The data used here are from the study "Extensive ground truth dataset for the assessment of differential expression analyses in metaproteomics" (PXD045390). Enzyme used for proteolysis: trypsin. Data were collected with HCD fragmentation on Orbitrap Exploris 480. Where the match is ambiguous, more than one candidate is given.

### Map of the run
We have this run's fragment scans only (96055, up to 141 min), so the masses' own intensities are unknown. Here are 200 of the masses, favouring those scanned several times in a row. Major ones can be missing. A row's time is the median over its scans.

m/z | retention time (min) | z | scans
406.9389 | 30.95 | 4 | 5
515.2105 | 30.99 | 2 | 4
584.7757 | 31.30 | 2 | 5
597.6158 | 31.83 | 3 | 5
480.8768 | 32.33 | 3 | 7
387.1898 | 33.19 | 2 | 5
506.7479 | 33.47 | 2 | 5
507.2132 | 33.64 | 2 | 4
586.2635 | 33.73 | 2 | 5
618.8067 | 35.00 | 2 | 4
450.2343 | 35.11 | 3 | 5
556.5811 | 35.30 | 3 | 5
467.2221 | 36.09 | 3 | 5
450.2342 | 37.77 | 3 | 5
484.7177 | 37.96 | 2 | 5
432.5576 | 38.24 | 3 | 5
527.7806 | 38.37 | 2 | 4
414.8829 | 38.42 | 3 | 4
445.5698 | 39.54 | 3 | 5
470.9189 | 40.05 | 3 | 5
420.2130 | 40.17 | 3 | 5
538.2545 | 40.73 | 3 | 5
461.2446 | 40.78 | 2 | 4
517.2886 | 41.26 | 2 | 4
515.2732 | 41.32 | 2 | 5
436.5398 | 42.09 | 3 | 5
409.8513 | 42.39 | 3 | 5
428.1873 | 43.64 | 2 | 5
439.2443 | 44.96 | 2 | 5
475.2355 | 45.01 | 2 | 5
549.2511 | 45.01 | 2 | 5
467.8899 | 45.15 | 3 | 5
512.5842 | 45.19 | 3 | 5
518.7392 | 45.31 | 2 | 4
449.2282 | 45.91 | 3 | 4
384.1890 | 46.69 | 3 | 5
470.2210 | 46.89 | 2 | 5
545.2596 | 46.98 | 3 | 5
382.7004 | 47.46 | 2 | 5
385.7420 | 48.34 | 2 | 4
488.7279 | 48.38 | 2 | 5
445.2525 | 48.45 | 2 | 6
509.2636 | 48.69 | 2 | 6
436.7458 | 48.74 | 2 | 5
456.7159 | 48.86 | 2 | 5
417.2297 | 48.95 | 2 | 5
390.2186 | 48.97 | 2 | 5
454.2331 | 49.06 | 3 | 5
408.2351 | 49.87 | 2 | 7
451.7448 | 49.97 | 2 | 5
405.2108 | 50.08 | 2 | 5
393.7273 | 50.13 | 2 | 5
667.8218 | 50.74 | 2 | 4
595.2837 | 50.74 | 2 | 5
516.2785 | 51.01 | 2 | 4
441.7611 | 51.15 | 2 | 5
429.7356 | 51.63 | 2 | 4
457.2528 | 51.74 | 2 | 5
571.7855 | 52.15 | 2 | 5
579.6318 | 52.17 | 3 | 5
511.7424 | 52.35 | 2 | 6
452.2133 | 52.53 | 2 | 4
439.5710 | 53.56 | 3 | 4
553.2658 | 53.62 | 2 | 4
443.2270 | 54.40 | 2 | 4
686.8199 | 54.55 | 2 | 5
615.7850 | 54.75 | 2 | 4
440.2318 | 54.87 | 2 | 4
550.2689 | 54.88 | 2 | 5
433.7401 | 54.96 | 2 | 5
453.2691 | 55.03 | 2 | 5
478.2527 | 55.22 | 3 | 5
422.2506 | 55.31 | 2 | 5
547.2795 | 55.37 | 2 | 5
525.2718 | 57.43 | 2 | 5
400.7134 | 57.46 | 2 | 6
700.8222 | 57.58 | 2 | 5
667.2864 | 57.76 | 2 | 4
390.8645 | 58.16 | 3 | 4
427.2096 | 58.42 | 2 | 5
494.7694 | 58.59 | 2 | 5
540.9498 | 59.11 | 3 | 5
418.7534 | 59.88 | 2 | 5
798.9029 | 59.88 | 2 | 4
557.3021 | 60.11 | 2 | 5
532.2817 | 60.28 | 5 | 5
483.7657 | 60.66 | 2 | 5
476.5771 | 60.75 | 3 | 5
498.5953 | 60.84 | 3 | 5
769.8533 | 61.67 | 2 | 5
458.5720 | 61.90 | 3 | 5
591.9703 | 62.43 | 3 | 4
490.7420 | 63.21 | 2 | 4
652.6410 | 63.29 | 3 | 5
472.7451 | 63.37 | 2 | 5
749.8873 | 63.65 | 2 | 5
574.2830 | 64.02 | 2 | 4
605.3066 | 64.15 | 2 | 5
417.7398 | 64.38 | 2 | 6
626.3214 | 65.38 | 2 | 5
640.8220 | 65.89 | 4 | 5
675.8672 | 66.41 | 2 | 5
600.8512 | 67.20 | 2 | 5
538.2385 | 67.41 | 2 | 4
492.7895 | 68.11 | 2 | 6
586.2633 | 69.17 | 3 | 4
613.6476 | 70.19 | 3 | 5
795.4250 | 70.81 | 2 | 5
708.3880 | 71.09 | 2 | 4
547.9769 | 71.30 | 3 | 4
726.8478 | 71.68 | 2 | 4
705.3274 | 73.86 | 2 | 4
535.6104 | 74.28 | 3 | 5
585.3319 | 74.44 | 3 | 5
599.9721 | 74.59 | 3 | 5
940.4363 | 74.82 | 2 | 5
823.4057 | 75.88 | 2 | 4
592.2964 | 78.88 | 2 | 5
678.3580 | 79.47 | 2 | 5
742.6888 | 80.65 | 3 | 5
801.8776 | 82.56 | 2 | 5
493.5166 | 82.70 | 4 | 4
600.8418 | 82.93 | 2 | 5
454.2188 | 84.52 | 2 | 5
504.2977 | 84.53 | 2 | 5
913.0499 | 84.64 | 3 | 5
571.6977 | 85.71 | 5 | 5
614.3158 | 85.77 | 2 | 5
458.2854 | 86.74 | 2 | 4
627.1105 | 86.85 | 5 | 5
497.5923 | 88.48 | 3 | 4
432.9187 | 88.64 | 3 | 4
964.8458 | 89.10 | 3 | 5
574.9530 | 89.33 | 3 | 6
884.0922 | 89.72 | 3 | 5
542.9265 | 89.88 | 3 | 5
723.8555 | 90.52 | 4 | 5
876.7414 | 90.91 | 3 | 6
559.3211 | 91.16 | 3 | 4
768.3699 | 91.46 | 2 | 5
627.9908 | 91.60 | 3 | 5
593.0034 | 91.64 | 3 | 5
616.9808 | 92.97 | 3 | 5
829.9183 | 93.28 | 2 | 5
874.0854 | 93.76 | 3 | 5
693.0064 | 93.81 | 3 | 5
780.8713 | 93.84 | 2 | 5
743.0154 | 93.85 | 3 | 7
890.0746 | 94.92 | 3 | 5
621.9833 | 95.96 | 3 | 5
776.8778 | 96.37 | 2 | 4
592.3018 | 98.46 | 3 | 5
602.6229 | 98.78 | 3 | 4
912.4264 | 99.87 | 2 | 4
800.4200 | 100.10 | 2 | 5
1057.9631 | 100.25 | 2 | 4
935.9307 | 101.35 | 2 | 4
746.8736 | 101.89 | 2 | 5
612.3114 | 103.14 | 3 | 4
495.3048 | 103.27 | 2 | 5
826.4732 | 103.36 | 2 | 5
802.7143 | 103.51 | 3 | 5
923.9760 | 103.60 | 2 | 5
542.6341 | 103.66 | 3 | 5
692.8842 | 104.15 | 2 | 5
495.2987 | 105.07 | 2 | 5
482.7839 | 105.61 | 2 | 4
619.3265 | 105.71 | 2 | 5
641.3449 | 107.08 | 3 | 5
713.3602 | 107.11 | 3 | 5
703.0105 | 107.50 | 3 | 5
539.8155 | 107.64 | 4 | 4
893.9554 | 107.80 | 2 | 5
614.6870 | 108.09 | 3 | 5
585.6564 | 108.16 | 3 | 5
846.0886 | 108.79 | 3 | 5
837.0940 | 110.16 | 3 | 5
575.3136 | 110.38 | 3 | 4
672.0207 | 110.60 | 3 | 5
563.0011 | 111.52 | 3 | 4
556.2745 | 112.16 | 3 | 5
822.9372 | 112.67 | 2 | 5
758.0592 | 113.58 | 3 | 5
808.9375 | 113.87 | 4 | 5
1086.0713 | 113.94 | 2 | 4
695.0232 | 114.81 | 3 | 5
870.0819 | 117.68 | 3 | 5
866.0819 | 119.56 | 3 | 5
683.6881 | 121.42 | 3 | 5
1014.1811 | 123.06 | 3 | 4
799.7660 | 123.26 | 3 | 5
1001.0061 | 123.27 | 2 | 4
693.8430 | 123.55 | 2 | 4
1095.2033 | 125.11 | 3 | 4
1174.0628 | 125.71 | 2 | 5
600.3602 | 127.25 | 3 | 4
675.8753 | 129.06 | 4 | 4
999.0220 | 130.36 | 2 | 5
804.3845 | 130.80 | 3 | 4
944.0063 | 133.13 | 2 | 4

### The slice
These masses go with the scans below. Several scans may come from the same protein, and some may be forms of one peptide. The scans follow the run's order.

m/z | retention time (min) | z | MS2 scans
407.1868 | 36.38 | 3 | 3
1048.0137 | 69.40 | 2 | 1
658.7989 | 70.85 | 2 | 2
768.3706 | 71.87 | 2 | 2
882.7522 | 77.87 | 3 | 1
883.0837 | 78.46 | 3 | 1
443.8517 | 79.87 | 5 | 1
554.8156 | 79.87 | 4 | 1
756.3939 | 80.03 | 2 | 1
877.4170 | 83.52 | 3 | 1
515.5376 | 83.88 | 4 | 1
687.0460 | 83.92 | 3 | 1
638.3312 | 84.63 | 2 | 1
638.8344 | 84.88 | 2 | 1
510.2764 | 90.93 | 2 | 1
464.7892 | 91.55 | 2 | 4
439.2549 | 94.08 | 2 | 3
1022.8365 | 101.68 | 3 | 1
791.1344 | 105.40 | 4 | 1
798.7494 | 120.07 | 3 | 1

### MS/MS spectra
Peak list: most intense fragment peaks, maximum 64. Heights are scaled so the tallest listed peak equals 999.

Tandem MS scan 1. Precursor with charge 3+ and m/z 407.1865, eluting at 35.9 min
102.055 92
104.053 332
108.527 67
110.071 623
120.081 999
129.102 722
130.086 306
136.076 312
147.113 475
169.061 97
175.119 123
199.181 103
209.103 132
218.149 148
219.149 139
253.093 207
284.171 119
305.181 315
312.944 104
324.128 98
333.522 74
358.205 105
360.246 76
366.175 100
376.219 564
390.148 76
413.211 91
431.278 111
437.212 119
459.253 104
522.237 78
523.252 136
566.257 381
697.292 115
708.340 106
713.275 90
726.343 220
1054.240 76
Putative IDs:
#1 LDHAEMM(ox)ASAK (99%)
Protein: Anti-sigma factor NepR domain-containing protein (RL3704, Q1MCY7, Rhizobium johnstonii)
Annotated peaks: 102.055 (Imm-E); 104.053 (Imm-M); 110.071 (Imm-H); 129.102 (y1-H2O); 130.086 (y1-NH3); 147.113 (y1); 209.103 (internal HA); 218.149 (y2); 253.093 (internal DH); 305.181 (y3); 324.128 (internal DHA); 358.205 (y4-H2O); 366.175 (b3); 376.219 (y4); 437.212 (b4); 459.253 (y5-CH4SO); 523.252 (y5); 566.257 (b5); 697.292 (b6)

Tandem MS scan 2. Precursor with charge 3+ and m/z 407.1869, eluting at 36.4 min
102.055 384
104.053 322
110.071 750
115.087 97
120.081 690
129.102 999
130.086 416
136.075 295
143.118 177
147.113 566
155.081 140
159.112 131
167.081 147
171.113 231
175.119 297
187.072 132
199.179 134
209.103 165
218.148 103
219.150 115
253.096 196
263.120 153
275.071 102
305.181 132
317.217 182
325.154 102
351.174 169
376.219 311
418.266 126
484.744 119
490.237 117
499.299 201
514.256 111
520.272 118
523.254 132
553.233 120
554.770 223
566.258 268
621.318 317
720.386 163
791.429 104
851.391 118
The same precursor as scan 1 and at about the same time. The peaks in common include that scan's b5, y1, y2, y3, y4 and y5.
Putative IDs:
#1 LDHAEMM(ox)ASAK (95%)
Protein: Anti-sigma factor NepR domain-containing protein (RL3704, Q1MCY7, Rhizobium johnstonii)
Annotated peaks: 102.055 (Imm-E); 104.053 (Imm-M); 110.071 (Imm-H); 129.102 (y1-H2O); 130.086 (y1-NH3); 147.113 (y1); 218.148 (y2); 305.181 (y3); 376.219 (y4); 523.254 (y5); 566.258 (b5)
Looks chimeric with: IGEMAVTHHAR/3 at m/z 407.88, with 171.113 (b2); 175.119 (y1); 520.272 (y4); 621.318 (y5); 720.386 (y6); 791.429 (y7)

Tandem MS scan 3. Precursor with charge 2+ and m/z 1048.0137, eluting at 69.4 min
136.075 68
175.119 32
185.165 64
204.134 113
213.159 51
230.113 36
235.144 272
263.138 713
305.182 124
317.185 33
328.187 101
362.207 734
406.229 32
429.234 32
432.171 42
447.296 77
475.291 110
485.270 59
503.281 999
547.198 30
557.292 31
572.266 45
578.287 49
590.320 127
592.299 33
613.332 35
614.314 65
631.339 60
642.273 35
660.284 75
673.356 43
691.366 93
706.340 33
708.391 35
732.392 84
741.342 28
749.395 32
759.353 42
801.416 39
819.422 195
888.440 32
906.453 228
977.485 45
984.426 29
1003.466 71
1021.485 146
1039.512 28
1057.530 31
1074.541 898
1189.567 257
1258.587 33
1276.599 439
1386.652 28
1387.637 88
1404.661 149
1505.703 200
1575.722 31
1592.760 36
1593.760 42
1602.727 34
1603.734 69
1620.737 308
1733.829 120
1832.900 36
Putative IDs:
#1 YVVIDTQSDPASSTQPTTGK (99%)
Protein: Peptidase T (pepT, Q1M617, Rhizobium johnstonii)
Annotated peaks: 136.075 (Imm-Y); 185.165 (internal VI-CO); 204.134 (y2); 213.159 (internal VI); 230.113 (internal TQ); 235.144 (a2); 263.138 (b2); 305.182 (y3); 328.187 (internal VID); 362.207 (b3); 406.229 (y4); 429.234 (internal VIDT); 432.171 (internal DTQS); 447.296 (a4); 475.291 (b4); 485.270 (y5-H2O); 503.281 (y5); 572.266 (internal PASSTQ); 590.320 (b5); 613.332 (y6-H2O); 614.314 (y6-NH3); 631.339 (y6); 673.356 (b6-H2O); 691.366 (b6); 732.392 (y7); 801.416 (b7-H2O); 819.422 (b7); 888.440 (b8-H2O); 906.453 (b8); 977.485 (y10); 1003.466 (b9-H2O); 1021.485 (b9); 1039.512 (precursor-NH3++); 1074.541 (y11); 1189.567 (b11); 1258.587 (b12-H2O); 1276.599 (b12); 1386.652 (y14-H2O); 1387.637 (y14-NH3); 1404.661 (y14); 1505.703 (y15); 1575.722 (b15-NH3); 1592.760 (b15); 1593.760 (b15 isotope); 1602.727 (y16-H2O); 1620.737 (y16); 1733.829 (y17); 1832.900 (y18)

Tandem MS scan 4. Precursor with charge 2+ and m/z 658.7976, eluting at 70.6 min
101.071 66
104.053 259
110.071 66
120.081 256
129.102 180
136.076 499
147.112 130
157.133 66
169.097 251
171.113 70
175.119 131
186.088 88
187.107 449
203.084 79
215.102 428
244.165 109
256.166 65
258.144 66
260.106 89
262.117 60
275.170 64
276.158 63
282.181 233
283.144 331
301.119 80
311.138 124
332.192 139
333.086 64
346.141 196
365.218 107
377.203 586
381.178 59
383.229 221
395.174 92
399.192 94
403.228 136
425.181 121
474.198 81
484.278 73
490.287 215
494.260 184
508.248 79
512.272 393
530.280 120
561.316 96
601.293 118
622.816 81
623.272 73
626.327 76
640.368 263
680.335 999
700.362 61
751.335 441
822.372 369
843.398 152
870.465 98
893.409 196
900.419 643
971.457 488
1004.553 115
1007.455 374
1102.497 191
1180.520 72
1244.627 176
Putative IDs:
#1 DVMAGYPGSTYR (99%)
Protein: Peptidase T (pepT, Q1M617, Rhizobium johnstonii)
Annotated peaks: 104.053 (Imm-M); 136.076 (Imm-Y); 175.119 (y1); 187.107 (a2); 215.102 (b2); 260.106 (internal MAG); 346.141 (b3); 474.198 (b5); 508.248 (y4-H2O); 680.335 (y6); 843.398 (y7); 900.419 (y8); 971.457 (y9); 1102.497 (y10)
Looks chimeric with: YFNAAGADFEGR/2 at m/z 659.30, with 311.138 (b2); 425.181 (b3); 751.335 (y7); 822.372 (y8); 893.409 (y9); 1007.455 (y10)

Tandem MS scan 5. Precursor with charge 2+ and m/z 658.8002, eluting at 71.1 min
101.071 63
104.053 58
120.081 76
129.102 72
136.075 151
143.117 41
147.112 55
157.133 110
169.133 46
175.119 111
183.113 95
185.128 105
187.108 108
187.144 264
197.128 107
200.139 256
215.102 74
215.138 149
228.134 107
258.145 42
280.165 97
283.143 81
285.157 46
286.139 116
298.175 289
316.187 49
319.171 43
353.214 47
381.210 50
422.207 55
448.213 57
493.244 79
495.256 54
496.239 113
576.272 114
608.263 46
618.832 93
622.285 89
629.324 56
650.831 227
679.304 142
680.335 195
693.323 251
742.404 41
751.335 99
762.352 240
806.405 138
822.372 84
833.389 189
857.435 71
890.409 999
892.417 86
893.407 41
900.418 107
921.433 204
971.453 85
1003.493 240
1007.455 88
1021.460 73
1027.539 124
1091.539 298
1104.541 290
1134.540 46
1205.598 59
The same precursor as scan 4 and at about the same time. Recurring here: scan 4's b2, y1, y6, y8 and y9.
Putative IDs:
#1 DVMAGYPGSTYR (90%)
Protein: Peptidase T (pepT, Q1M617, Rhizobium johnstonii)
Annotated peaks: 104.053 (Imm-M); 136.075 (Imm-Y); 175.119 (y1); 187.108 (a2); 215.102 (b2); 422.207 (y7++); 680.335 (y6); 900.418 (y8); 971.453 (y9)
Looks chimeric with: YFNAAGADFEGR/2 at m/z 659.30, with 751.335 (y7); 822.372 (y8); 893.407 (y9); 1007.455 (y10)

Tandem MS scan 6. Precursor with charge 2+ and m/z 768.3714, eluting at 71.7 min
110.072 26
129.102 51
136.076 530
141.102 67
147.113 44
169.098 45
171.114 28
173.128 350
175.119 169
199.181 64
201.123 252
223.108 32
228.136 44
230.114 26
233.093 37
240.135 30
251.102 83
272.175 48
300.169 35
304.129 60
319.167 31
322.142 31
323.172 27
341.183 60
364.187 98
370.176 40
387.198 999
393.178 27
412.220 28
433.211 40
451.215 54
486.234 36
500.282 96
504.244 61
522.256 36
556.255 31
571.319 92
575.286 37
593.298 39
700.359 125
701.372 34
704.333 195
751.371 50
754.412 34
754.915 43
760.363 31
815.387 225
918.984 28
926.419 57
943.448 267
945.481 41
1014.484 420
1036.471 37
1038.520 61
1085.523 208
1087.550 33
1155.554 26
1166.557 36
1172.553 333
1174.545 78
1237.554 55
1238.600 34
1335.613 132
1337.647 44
Putative IDs:
#1 SLYSAAQDEAIPDR (99%)
Protein: Anti-sigma factor NepR domain-containing protein (RL3704, Q1MCY7, Rhizobium johnstonii)
Annotated peaks: 136.076 (Imm-Y); 173.128 (a2); 175.119 (y1); 201.123 (b2); 223.108 (internal YS-CO); 230.114 (internal SAA); 233.093 (internal YS-H2O); 251.102 (internal YS); 304.129 (internal YSA-H2O); 322.142 (internal YSA); 364.187 (b3); 370.176 (y3-NH3); 387.198 (y3); 393.178 (internal YSAA); 433.211 (b4-H2O); 451.215 (b4); 500.282 (y4); 504.244 (b5-H2O); 522.256 (b5); 571.319 (y5); 575.286 (b6-H2O); 593.298 (b6); 700.359 (y6); 815.387 (y7); 926.419 (y8-NH3); 943.448 (y8); 1014.484 (y9); 1085.523 (y10); 1172.553 (y11); 1335.613 (y12)

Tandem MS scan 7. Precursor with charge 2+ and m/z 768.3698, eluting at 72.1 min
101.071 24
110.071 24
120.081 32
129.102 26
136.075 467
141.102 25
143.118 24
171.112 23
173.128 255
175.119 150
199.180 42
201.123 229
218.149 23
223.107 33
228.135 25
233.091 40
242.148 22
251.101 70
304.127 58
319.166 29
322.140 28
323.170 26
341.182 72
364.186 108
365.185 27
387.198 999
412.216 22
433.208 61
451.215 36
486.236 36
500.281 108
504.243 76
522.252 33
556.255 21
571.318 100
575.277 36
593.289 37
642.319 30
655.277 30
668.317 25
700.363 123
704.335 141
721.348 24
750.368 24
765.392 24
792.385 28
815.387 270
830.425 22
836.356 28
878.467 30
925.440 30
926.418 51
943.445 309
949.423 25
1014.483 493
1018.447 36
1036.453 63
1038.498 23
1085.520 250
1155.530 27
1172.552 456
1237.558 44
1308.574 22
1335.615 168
Same precursor as scan 6 and at about the same time. Recurring here: scan 6's y5, y6, y7, y8, y9, y10, y11 and y12.
Putative IDs:
#1 SLYSAAQDEAIPDR (99%)
Protein: Anti-sigma factor NepR domain-containing protein (RL3704, Q1MCY7, Rhizobium johnstonii)
Annotated peaks: 101.071 (Imm-Q); 136.075 (Imm-Y); 173.128 (a2); 175.119 (y1); 201.123 (b2); 223.107 (internal YS-CO); 233.091 (internal YS-H2O); 251.101 (internal YS); 304.127 (internal YSA-H2O); 322.140 (internal YSA); 364.186 (b3); 387.198 (y3); 433.208 (b4-H2O); 451.215 (b4); 500.281 (y4); 504.243 (b5-H2O); 522.252 (b5); 571.318 (y5); 575.277 (b6-H2O); 593.289 (b6); 668.317 (y12++); 700.363 (y6); 721.348 (b7); 815.387 (y7); 925.440 (y8-H2O); 926.418 (y8-NH3); 943.445 (y8); 1014.483 (y9); 1018.447 (b10-H2O); 1036.453 (b10); 1085.520 (y10); 1155.530 (y11-NH3); 1172.552 (y11); 1335.615 (y12)

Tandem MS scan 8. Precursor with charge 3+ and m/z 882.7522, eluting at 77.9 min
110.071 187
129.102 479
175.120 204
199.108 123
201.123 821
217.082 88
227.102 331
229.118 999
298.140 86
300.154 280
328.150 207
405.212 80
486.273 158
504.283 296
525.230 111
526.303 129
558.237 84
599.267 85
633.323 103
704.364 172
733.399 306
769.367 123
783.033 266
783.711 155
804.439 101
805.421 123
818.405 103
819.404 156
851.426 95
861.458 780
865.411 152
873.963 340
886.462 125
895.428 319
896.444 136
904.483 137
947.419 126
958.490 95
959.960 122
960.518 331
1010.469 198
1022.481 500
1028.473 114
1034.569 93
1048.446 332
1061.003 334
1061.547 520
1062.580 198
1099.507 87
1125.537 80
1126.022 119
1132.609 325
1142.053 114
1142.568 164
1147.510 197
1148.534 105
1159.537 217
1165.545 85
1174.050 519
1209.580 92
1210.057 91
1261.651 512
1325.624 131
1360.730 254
Putative IDs:
#1 DIAPETTEGQQGFIHPTGVTGSM(ox)EK (45%)
#2 DLAPETTEGQQGFIHPTGVTGSM(ox)EK (45%)
Protein: Peptidase T (pepT, Q1M617, Rhizobium johnstonii)
Annotated peaks under the best match: 110.071 (Imm-H); 129.102 (y1-H2O); 201.123 (a2); 229.118 (b2); 298.140 (internal APE); 300.154 (b3); 328.150 (internal PET); 558.237 (internal PETTE); 783.033 (y22+++); 895.428 (y17++); 958.490 (y10-CH4SO); 959.960 (y18++); 1010.469 (y19++); 1022.481 (y10); 1061.003 (y20++); 1125.537 (y21++); 1142.053 (y22-CH4SO++); 1159.537 (y11); 1165.545 (y22-NH3++); 1174.050 (y22++); 1209.580 (y23++)
Looks chimeric with: EFKVEATVGAPQVAYR/2 at m/z 882.97, with 175.120 (y1); 405.212 (b3); 504.283 (b4); 633.323 (b5); 704.364 (b6); 733.399 (y6); 804.439 (y7); 861.458 (y8); 1132.609 (y11); 1261.651 (y12)

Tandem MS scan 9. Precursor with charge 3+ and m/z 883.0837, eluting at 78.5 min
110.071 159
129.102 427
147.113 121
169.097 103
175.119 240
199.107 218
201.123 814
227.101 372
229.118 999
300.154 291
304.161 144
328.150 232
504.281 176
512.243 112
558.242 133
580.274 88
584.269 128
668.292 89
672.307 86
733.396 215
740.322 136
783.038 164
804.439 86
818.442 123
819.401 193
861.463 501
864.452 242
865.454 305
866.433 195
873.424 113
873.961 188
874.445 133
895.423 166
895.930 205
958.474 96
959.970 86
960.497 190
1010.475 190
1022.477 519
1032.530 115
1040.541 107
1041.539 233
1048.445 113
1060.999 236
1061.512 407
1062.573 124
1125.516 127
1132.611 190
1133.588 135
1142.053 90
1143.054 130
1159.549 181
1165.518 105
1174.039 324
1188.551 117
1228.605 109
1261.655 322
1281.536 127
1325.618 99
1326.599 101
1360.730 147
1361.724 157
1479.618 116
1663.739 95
Putative IDs:
#1 DIAPETTEGQQGFIHPTGVTGSM(ox)EK via the M+1 peak (45%)
#2 DLAPETTEGQQGFIHPTGVTGSM(ox)EK via the M+1 peak (45%)
Protein: Peptidase T (pepT, Q1M617, Rhizobium johnstonii)
Annotated peaks under the best match: 110.071 (Imm-H); 129.102 (y1-H2O); 147.113 (y1); 201.123 (a2); 229.118 (b2); 300.154 (b3); 328.150 (internal PET); 558.242 (internal PETTE); 580.274 (y11++); 668.292 (y6); 783.038 (y22+++); 895.423 (y17++); 895.930 (y17++ isotope); 1010.475 (y19++); 1022.477 (y10); 1060.999 (y20++); 1125.516 (y21++); 1142.053 (y22-CH4SO++); 1159.549 (y11); 1165.518 (y22-NH3++); 1174.039 (y22++)

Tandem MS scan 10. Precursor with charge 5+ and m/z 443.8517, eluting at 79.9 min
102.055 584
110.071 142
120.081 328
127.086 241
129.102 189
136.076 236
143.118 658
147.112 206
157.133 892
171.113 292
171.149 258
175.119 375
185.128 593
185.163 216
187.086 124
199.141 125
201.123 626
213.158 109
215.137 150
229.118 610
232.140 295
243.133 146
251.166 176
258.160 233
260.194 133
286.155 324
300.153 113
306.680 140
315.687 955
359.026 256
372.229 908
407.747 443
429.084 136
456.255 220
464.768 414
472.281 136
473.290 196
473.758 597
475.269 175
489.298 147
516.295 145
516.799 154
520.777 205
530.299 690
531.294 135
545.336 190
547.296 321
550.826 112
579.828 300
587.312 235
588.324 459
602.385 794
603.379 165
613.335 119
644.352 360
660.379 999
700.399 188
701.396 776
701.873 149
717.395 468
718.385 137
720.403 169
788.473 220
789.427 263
Putative IDs:
#1 VVLDRHPEIVENAIEAVRR (99%)
Protein: Peptidase T (pepT, Q1M617, Rhizobium johnstonii)
Annotated peaks: 102.055 (Imm-E); 110.071 (Imm-H); 171.149 (a2); 175.119 (y1); 199.141 (b2); 251.166 (y4++); 300.153 (internal EAV); 306.680 (y5-H2O++); 315.687 (y5++); 372.229 (y6++); 407.747 (y7++); 456.255 (y8-NH3++); 464.768 (y8++); 473.758 (b8++); 520.777 (y9-NH3++); 530.299 (b9++); 579.828 (b10++); 613.335 (y5-NH3); 644.352 (b11++)

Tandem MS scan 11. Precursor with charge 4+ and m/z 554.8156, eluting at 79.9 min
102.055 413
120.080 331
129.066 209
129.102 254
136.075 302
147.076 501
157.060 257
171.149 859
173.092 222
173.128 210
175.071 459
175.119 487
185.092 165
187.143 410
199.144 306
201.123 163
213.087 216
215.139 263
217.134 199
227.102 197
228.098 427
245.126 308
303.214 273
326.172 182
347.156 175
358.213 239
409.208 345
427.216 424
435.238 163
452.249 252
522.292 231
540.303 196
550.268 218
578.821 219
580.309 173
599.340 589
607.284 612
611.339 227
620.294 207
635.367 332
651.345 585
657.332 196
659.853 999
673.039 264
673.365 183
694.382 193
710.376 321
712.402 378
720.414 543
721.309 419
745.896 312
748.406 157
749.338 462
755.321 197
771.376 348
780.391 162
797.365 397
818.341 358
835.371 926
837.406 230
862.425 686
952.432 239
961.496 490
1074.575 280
Putative IDs:
#1 VVLDRHPEIVENAIEAVRR via the M+1 peak (65%)
Protein: Peptidase T (pepT, Q1M617, Rhizobium johnstonii), if the peptide is right
Annotated peaks: 102.055 (Imm-E); 171.149 (a2); 175.119 (y1); 199.144 (b2); 578.821 (y10++); 635.367 (y11++); 673.039 (y17+++); 720.414 (b6); 748.406 (y13++)

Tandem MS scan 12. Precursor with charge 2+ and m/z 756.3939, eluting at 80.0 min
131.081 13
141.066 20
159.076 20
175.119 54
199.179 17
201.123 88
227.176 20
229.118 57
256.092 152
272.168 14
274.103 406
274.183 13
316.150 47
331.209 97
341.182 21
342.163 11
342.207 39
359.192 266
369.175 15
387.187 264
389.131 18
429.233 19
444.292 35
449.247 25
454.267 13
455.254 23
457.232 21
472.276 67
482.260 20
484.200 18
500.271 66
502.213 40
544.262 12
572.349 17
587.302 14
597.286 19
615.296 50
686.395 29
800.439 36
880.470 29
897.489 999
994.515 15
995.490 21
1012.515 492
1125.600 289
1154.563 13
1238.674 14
Putative IDs:
#1 ASDILDPNNQIGVR (99%)
Protein: Anti-sigma factor NepR domain-containing protein (RL3704, Q1MCY7, Rhizobium johnstonii)
Annotated peaks: 131.081 (a2); 141.066 (b2-H2O); 159.076 (b2); 175.119 (y1); 199.179 (internal IL-CO); 201.123 (internal DI-CO); 227.176 (internal IL); 229.118 (internal DI); 256.092 (b3-H2O); 274.103 (b3); 274.183 (y2); 316.150 (internal SDI); 331.209 (y3); 359.192 (a4); 369.175 (b4-H2O); 387.187 (b4); 429.233 (internal SDIL); 444.292 (y4); 449.247 (y8++); 472.276 (a5); 482.260 (b5-H2O); 500.271 (b5); 572.349 (y5); 587.302 (a6); 597.286 (b6-H2O); 615.296 (b6); 686.395 (y6); 800.439 (y7); 897.489 (y8); 995.490 (y9-NH3); 1012.515 (y9); 1125.600 (y10); 1238.674 (y11)

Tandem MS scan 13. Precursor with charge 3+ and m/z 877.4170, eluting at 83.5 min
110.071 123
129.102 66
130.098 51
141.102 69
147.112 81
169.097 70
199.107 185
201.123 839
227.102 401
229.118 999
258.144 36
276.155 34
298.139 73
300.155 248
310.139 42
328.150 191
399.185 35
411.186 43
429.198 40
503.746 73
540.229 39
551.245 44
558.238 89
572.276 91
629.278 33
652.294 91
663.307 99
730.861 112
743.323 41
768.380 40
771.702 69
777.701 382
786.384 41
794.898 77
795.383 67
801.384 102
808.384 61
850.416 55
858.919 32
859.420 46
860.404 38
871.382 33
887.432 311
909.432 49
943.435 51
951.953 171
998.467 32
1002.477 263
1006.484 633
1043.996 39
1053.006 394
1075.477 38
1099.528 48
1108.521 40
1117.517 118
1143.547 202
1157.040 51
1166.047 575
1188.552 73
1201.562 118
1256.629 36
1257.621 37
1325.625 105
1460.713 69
Putative IDs:
#1 DIAPETTEGQQGFIHPTGVTGSMEK (50%)
#2 DLAPETTEGQQGFIHPTGVTGSMEK (50%)
Protein: Peptidase T (pepT, Q1M617, Rhizobium johnstonii)
Annotated peaks under the best match: 110.071 (Imm-H); 129.102 (y1-H2O); 141.102 (internal AP-CO); 147.112 (y1); 169.097 (internal AP); 199.107 (internal PT); 201.123 (a2); 227.102 (internal PE); 229.118 (b2); 258.144 (y2-H2O); 276.155 (y2); 298.139 (internal APE); 300.155 (b3); 310.139 (internal PET-H2O); 328.150 (internal PET); 399.185 (internal APET); 429.198 (internal PETT); 503.746 (y10++); 551.245 (y5); 558.238 (internal PETTE); 572.276 (y11++); 652.294 (y6); 730.861 (y14++); 777.701 (y22+++); 786.384 (y15-NH3++); 794.898 (y15++); 801.384 (y23+++); 808.384 (y8); 858.919 (y16++); 859.420 (y16++ isotope); 887.432 (y17++); 909.432 (y9); 943.435 (y18-NH3++); 951.953 (y18++); 1002.477 (y19++); 1006.484 (y10); 1043.996 (y20-H2O++); 1053.006 (y20++); 1108.521 (y21-H2O++); 1117.517 (y21++); 1143.547 (y11); 1157.040 (y22-H2O++); 1166.047 (y22++); 1201.562 (y23++); 1256.629 (y12); 1460.713 (y14)

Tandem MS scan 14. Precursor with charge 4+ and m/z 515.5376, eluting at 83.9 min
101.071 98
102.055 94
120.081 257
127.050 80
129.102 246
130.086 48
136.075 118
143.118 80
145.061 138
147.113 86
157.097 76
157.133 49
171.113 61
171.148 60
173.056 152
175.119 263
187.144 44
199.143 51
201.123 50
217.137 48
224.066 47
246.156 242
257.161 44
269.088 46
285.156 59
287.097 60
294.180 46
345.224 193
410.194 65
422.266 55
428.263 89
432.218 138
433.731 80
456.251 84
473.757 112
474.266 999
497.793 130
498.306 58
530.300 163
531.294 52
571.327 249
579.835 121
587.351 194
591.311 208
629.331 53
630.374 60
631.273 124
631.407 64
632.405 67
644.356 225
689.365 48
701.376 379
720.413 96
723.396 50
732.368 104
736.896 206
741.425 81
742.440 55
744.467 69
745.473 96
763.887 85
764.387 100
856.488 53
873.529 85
Compared with scan 10, this peptide measures about 156.10 Da lighter. The peaks in common include scan 10's b2, b8++, b9++, b10++, b11++ and y1. Moved by the same mass, divided by the ion's charge: that scan's y6++ to 294.180 (y5++ here).
Putative IDs:
#1 VVLDRHPEIVENAIEAVR (99%)
Protein: Peptidase T (pepT, Q1M617, Rhizobium johnstonii)
Annotated peaks: 102.055 (Imm-E); 143.118 (internal AV-CO); 171.113 (internal AV); 171.148 (a2); 175.119 (y1); 199.143 (b2); 257.161 (y2-NH3); 294.180 (y5++); 345.224 (y3); 456.251 (y4-H2O); 473.757 (b8++); 474.266 (y4); 530.300 (b9++); 579.835 (b10++); 587.351 (y5); 644.356 (b11++); 701.376 (b12++); 720.413 (b6); 736.896 (b13++)

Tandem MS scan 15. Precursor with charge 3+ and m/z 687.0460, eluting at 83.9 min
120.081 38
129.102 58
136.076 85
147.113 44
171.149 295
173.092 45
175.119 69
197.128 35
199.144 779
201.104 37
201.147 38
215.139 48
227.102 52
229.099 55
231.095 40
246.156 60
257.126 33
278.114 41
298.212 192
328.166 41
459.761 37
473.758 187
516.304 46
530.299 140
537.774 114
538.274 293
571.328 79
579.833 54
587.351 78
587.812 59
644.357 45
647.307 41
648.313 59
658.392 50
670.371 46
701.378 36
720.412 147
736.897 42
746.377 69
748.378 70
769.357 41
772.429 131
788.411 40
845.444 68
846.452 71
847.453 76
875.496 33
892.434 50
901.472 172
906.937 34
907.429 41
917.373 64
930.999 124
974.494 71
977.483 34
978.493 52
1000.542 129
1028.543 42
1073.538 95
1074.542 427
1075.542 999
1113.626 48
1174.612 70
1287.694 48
Same neutral mass as scan 14, at another charge and at about the same time. The peaks in common include that scan's b8++, b9++, b10++, b11++, b12++, b13++, y1 and y5.
Putative IDs:
#1 VVLDRHPEIVENAIEAVR (99%)
Protein: Peptidase T (pepT, Q1M617, Rhizobium johnstonii)
Annotated peaks: 171.149 (a2); 175.119 (y1); 199.144 (b2); 227.102 (internal PE); 473.758 (b8++); 530.299 (b9++); 579.833 (b10++); 587.351 (y5); 644.357 (b11++); 658.392 (y6); 670.371 (y12++); 701.378 (b12++); 720.412 (b6); 736.897 (b13++); 772.429 (y7); 901.472 (y8); 930.999 (y16++); 1000.542 (y9); 1113.626 (y10); 1287.694 (b11)

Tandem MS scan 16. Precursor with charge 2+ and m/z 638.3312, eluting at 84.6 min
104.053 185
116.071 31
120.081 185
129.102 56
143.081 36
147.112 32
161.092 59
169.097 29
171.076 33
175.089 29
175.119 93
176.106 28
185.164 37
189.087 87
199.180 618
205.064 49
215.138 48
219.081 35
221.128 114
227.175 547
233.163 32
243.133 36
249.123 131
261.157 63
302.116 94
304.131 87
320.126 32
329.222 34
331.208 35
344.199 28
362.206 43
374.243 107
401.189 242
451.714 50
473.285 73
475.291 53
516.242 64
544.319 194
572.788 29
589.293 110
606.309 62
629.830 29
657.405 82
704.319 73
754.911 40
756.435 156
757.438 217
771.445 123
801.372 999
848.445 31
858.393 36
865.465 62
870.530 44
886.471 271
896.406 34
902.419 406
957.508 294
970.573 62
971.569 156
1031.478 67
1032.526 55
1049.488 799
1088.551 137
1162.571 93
Putative IDs:
#1 ILFTPDEEVGR (98%)
Protein: Peptidase T (pepT, Q1M617, Rhizobium johnstonii)
Annotated peaks: 120.081 (Imm-F); 175.119 (y1); 199.180 (a2); 221.128 (internal FT-CO); 227.175 (b2); 233.163 (internal LF-CO); 249.123 (internal FT); 261.157 (internal LF); 331.208 (y3); 344.199 (internal LFT-H2O); 362.206 (internal LFT); 374.243 (b3); 401.189 (y7++); 451.714 (y8++); 475.291 (b4); 516.242 (y9-H2O++); 572.788 (y10-H2O++); 589.293 (y5); 704.319 (y6); 801.372 (y7); 902.419 (y8); 1031.478 (y9-H2O); 1049.488 (y9); 1162.571 (y10)
Looks chimeric with: STMADNLANALR/2 at m/z 638.82, with 189.087 (b2); 320.126 (b3); 473.285 (y4); 544.319 (y5); 657.405 (y6); 771.445 (y7); 886.471 (y8); 957.508 (y9); 1088.551 (y10)

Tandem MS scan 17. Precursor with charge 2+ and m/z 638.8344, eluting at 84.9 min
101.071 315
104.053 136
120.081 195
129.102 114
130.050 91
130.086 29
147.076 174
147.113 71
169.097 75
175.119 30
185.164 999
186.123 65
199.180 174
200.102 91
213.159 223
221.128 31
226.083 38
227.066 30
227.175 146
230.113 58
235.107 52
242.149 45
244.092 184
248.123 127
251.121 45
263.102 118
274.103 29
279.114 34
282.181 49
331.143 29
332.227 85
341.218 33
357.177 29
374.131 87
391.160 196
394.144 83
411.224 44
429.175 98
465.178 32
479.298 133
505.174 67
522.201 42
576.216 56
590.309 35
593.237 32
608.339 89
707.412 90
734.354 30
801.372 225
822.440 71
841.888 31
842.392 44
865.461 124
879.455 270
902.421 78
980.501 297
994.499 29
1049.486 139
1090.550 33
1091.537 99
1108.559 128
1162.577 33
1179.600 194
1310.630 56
Putative IDs:
#1 ILFTPDEEVGR via the M+1 peak (80%)
Protein: Peptidase T (pepT, Q1M617, Rhizobium johnstonii), if the peptide is right
Annotated peaks: 120.081 (Imm-F); 175.119 (y1); 199.180 (a2); 227.175 (b2); 801.372 (y7); 902.421 (y8); 1049.486 (y9); 1162.577 (y10)

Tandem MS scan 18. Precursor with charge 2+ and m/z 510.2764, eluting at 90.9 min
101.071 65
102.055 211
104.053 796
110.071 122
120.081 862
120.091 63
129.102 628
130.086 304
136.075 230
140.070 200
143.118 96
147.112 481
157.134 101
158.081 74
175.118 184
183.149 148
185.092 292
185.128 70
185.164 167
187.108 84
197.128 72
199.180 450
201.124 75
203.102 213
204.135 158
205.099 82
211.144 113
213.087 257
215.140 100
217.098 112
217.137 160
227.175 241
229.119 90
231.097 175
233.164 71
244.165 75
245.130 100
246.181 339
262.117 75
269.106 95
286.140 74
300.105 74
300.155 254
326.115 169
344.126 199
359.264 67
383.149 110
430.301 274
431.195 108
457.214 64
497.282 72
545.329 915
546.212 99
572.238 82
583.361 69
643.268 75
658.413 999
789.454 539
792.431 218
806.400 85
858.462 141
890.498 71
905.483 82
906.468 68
Putative IDs:
#1 ETMLDAIVK (99%)
Protein: Peptidase T (pepT, Q1M617, Rhizobium johnstonii)
Annotated peaks: 102.055 (a1); 104.053 (Imm-M); 129.102 (y1-H2O); 130.086 (y1-NH3); 147.112 (y1); 157.134 (internal AI-CO); 185.128 (internal AI); 201.124 (internal LD-CO); 203.102 (a2); 213.087 (b2-H2O); 217.137 (internal ML-CO); 229.119 (internal LD); 231.097 (b2); 245.130 (internal ML); 246.181 (y2); 300.155 (internal LDA); 344.126 (b3-H2O); 359.264 (y3); 430.301 (y4); 431.195 (internal MLDA); 457.214 (b4-H2O); 545.329 (y5); 572.238 (b5-H2O); 643.268 (b6-H2O); 658.413 (y6); 789.454 (y7); 890.498 (y8)

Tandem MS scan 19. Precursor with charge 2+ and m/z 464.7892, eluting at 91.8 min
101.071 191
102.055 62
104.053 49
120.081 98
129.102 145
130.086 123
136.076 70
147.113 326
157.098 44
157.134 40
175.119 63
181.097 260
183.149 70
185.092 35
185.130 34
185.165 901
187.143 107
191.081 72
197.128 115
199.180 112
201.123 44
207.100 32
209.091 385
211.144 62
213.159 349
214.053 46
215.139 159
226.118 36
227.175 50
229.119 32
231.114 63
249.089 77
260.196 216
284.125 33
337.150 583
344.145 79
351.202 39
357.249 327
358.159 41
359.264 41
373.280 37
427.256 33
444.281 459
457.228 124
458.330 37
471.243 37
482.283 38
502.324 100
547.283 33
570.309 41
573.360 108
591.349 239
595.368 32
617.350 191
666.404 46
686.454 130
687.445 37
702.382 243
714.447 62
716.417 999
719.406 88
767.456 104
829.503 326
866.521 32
Putative IDs:
#1 VLVDELLK (99%)
Protein: Peptidase T (pepT, Q1M617, Rhizobium johnstonii)
Annotated peaks: 102.055 (Imm-E); 129.102 (y1-H2O); 130.086 (y1-NH3); 147.113 (y1); 185.165 (a2); 213.159 (b2); 260.196 (y2); 344.145 (internal VDE); 358.159 (internal DEL); 373.280 (y3); 427.256 (b4); 457.228 (internal LVDE); 471.243 (internal DELL); 502.324 (y4); 617.350 (y5); 716.417 (y6); 829.503 (y7)

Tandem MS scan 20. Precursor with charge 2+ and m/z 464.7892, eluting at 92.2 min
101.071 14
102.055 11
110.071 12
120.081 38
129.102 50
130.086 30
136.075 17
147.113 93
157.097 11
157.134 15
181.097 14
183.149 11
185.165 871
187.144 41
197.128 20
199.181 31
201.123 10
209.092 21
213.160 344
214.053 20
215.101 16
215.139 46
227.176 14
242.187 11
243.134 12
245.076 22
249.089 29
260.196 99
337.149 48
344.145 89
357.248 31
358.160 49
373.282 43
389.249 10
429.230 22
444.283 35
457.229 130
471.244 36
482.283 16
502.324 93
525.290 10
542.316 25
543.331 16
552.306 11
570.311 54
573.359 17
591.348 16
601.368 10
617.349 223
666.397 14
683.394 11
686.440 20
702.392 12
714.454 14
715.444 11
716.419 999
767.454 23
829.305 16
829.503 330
Same precursor as scan 19 and at about the same time. Recurring here: that scan's b2, y1, y2, y3, y4, y5, y6 and y7.
Putative IDs:
#1 VLVDELLK (99%)
Protein: Peptidase T (pepT, Q1M617, Rhizobium johnstonii)
Annotated peaks: 102.055 (Imm-E); 129.102 (y1-H2O); 130.086 (y1-NH3); 147.113 (y1); 185.165 (a2); 199.181 (internal LL-CO); 213.160 (b2); 215.101 (internal VD); 215.139 (internal EL-CO); 227.176 (internal LL); 242.187 (y2-H2O); 243.134 (internal EL); 245.076 (internal DE); 260.196 (y2); 344.145 (internal VDE); 358.160 (internal DEL); 373.282 (y3); 457.229 (internal LVDE); 471.244 (internal DELL); 502.324 (y4); 617.349 (y5); 716.419 (y6); 829.503 (y7)

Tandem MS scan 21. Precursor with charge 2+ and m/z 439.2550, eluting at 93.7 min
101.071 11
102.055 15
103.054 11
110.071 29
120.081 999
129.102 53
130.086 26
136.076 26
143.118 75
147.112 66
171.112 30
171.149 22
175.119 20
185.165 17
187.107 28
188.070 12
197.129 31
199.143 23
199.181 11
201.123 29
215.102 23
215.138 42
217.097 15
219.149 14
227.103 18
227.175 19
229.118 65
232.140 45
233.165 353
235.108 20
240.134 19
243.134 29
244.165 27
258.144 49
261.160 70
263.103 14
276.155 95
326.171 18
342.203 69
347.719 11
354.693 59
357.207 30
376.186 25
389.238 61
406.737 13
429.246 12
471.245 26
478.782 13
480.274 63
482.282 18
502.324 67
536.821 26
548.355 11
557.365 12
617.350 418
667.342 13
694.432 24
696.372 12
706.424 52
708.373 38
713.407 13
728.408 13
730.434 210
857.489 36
Putative IDs:
#1 FLDLLEK (99%)
Protein: Anti-sigma factor NepR domain-containing protein (RL3704, Q1MCY7, Rhizobium johnstonii)
Annotated peaks: 102.055 (Imm-E); 120.081 (Imm-F); 129.102 (y1-H2O); 130.086 (y1-NH3); 147.112 (y1); 199.181 (internal LL-CO); 201.123 (internal LD-CO); 215.138 (internal LE-CO); 227.175 (internal LL); 229.118 (internal LD); 233.165 (a2); 243.134 (internal LE); 258.144 (y2-H2O); 261.160 (b2); 276.155 (y2); 342.203 (internal LDL); 357.207 (y6-NH3++); 376.186 (b3); 389.238 (y3); 471.245 (internal DLLE); 502.324 (y4); 617.350 (y5); 713.407 (y6-NH3); 730.434 (y6)

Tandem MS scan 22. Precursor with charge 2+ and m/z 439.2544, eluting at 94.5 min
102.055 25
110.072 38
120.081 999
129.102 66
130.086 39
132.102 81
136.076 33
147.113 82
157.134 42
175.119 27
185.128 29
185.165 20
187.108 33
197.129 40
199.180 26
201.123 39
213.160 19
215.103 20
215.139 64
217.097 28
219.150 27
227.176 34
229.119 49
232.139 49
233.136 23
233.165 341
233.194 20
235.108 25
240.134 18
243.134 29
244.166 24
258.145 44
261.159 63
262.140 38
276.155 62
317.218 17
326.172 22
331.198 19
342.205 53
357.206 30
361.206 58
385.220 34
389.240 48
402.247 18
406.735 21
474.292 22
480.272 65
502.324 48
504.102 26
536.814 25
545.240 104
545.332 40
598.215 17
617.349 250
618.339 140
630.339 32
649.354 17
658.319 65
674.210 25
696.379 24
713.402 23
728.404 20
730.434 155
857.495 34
The same precursor as scan 21. The peaks in common include scan 21's b2, y1, y2, y3, y4, y5 and y6.
Putative IDs:
#1 FLDLLEK (99%)
Protein: Anti-sigma factor NepR domain-containing protein (RL3704, Q1MCY7, Rhizobium johnstonii)
Annotated peaks: 102.055 (Imm-E); 120.081 (Imm-F); 129.102 (y1-H2O); 130.086 (y1-NH3); 147.113 (y1); 199.180 (internal LL-CO); 201.123 (internal LD-CO); 215.139 (internal LE-CO); 227.176 (internal LL); 229.119 (internal LD); 233.165 (a2); 243.134 (internal LE); 258.145 (y2-H2O); 261.159 (b2); 276.155 (y2); 342.205 (internal LDL); 357.206 (y6-NH3++); 389.240 (y3); 502.324 (y4); 617.349 (y5); 713.402 (y6-NH3); 730.434 (y6)

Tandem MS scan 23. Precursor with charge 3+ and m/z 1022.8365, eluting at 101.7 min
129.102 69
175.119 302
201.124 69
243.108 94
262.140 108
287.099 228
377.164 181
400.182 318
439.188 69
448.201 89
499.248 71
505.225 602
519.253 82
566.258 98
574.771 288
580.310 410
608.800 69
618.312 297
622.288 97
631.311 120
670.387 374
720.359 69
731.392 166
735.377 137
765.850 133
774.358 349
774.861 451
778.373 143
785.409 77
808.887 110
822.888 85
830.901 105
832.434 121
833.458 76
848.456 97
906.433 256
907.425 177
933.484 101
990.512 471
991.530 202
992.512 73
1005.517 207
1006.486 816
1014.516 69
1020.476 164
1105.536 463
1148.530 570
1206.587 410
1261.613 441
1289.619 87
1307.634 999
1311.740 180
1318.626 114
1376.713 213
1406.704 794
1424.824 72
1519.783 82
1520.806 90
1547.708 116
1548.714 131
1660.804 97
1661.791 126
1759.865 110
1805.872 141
Putative IDs:
#1 VSDHPELQNQIGNDIVTTDGTTLLGADDK (95%)
#2 VSEHPELNNQIGNDIVTTDGTTLLGADDK (5%)
Protein: Peptidase T (pepT, Q1M617, Rhizobium johnstonii)
Annotated peaks under the best match: 129.102 (y1-H2O); 201.124 (internal VT); 243.108 (internal QN); 262.140 (y2); 287.099 (internal GND); 377.164 (y3); 400.182 (internal IGND); 439.188 (b4); 448.201 (y4); 505.225 (y5); 566.258 (b10-NH3++); 574.771 (b10++); 618.312 (y6); 631.311 (b11++); 731.392 (y7); 765.850 (b14-NH3++); 774.358 (b14++); 774.861 (b14++ isotope); 778.373 (b7); 830.901 (b15++); 832.434 (y8); 906.433 (b8); 933.484 (y9); 990.512 (y10); 1020.476 (b9); 1105.536 (y11); 1148.530 (b10); 1206.587 (y12); 1261.613 (b11); 1289.619 (y13-H2O); 1307.634 (y13); 1318.626 (b12); 1406.704 (y14); 1519.783 (y15); 1547.708 (b14); 1548.714 (b14 isotope); 1660.804 (b15); 1759.865 (b16); 1805.872 (y18)

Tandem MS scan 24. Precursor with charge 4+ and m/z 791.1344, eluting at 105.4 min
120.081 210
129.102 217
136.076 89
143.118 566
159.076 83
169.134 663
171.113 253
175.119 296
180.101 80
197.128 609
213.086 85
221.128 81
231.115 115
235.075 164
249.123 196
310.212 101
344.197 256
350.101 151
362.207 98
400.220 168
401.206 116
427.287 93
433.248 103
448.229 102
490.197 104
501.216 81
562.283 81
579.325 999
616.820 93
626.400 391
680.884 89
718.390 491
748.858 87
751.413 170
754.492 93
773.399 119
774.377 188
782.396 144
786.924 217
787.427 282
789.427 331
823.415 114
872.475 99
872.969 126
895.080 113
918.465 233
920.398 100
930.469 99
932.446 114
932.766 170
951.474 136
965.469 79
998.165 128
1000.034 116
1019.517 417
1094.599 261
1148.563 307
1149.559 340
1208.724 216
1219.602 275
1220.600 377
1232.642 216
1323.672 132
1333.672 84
Putative IDs:
#1 AVPVIC(cam)FC(cam)SHMDTAPDFSGTDVKPQIIR (90%)
Protein: Peptidase T (pepT, Q1M617, Rhizobium johnstonii)
Annotated peaks: 120.081 (Imm-F); 143.118 (a2); 171.113 (b2); 175.119 (y1); 310.212 (internal PVI); 427.287 (y7++); 626.400 (y5); 680.884 (y12++); 754.492 (y6); 786.924 (y14++); 787.427 (b7); 872.969 (y16++); 930.469 (y17++); 932.446 (y24+++); 965.469 (y25+++)
Looks chimeric with: FTIAETEAPAFLDR/2 at m/z 790.90, with 249.123 (b2); 362.207 (b3); 433.248 (b4); 718.390 (y6); 789.427 (y7); 918.465 (y8); 1019.517 (y9); 1148.563 (y10); 1219.602 (y11)

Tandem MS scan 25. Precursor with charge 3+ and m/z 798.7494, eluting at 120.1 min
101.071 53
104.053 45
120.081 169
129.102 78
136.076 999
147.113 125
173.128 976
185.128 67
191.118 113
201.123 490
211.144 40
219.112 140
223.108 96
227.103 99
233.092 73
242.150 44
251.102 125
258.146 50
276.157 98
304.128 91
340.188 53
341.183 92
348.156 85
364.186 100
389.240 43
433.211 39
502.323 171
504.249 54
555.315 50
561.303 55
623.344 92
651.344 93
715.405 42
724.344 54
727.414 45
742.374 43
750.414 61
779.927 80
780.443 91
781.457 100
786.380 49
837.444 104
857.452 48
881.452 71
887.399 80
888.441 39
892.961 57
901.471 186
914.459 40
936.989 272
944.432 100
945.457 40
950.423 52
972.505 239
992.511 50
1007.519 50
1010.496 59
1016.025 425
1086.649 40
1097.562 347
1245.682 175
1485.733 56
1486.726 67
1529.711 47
Relative to scan 6, the neutral mass is about 858.50 Da heavier. The peaks in common include that scan's b2 and b3. Shifted by that mass: that scan's y3 to 1245.682 (y10 here).
Putative IDs:
#1 SLYSAAQDEAIPDRFLDLLEK (90%)
Protein: Anti-sigma factor NepR domain-containing protein (RL3704, Q1MCY7, Rhizobium johnstonii)
Annotated peaks: 101.071 (Imm-Q); 120.081 (Imm-F); 129.102 (y1-H2O); 136.076 (Imm-Y); 147.113 (y1); 173.128 (a2); 185.128 (internal AI); 201.123 (b2); 211.144 (internal IP); 223.108 (internal YS-CO); 233.092 (internal YS-H2O); 251.102 (internal YS); 258.146 (y2-H2O); 276.157 (y2); 364.186 (b3); 389.240 (y3); 433.211 (b4-H2O); 502.323 (y4); 504.249 (b5-H2O); 623.344 (y10++); 715.405 (y12++); 779.927 (y13++); 837.444 (y14++); 892.961 (y15-NH3++); 901.471 (y15++); 936.989 (y16++); 972.505 (y17++); 1007.519 (y18-NH3++); 1016.025 (y18++); 1097.562 (y19++); 1245.682 (y10)

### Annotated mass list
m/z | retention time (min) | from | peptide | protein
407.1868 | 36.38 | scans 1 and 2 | LDHAEMM(ox)ASAK | Anti-sigma factor NepR domain-containing protein (Q1MCY7)
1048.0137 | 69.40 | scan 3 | YVVIDTQSDPASSTQPTTGK | pepT
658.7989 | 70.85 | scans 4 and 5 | DVMAGYPGSTYR | pepT
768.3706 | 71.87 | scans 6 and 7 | SLYSAAQDEAIPDR | Anti-sigma factor NepR domain-containing protein (Q1MCY7)
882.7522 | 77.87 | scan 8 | DIAPETTEGQQGFIHPTGVTGSM(ox)EK (I or L uncertain) | pepT
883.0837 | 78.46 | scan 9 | DIAPETTEGQQGFIHPTGVTGSM(ox)EK via the M+1 peak (I or L uncertain) | pepT
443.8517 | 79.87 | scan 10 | VVLDRHPEIVENAIEAVRR | pepT
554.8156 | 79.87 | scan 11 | VVLDRHPEIVENAIEAVRR via the M+1 peak (uncertain) | pepT, if the peptide is right
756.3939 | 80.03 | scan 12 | ASDILDPNNQIGVR | Anti-sigma factor NepR domain-containing protein (Q1MCY7)
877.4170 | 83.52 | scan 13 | DIAPETTEGQQGFIHPTGVTGSMEK (I or L uncertain) | pepT
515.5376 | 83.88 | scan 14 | VVLDRHPEIVENAIEAVR | pepT
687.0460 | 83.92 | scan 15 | VVLDRHPEIVENAIEAVR | pepT
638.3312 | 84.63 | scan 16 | ILFTPDEEVGR | pepT
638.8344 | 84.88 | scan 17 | ILFTPDEEVGR via the M+1 peak (uncertain) | pepT, if the peptide is right
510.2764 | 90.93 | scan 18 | ETMLDAIVK | pepT
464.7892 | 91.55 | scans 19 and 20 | VLVDELLK | pepT
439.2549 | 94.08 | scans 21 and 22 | FLDLLEK | Anti-sigma factor NepR domain-containing protein (Q1MCY7)
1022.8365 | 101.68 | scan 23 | VSDHPELQNQIGNDIVTTDGTTLLGADDK | pepT
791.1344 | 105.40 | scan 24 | AVPVIC(cam)FC(cam)SHMDTAPDFSGTDVKPQIIR | pepT
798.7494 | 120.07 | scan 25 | SLYSAAQDEAIPDRFLDLLEK | Anti-sigma factor NepR domain-containing protein (Q1MCY7)

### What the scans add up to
- Scans 1, 2, 6, 7, 12, 21, 22 and 25: 5 peptides of Anti-sigma factor NepR domain-containing protein (RL3704, Q1MCY7, Rhizobium johnstonii). These scans cover residues 18-31 and 34-65 of its 68 residues.
- Scans 3, 4, 5, 8, 9, 10, 13, 14, 15, 16, 18, 19, 20, 23 and 24: 10 peptides of Peptidase T (pepT, Q1M617, Rhizobium johnstonii). These scans cover residues 12-31, 38-45, 70-97, 116-144, 170-180, 251-275, 294-314 and 326-344 of its 410 residues. Scans 11 and 17 may belong here too.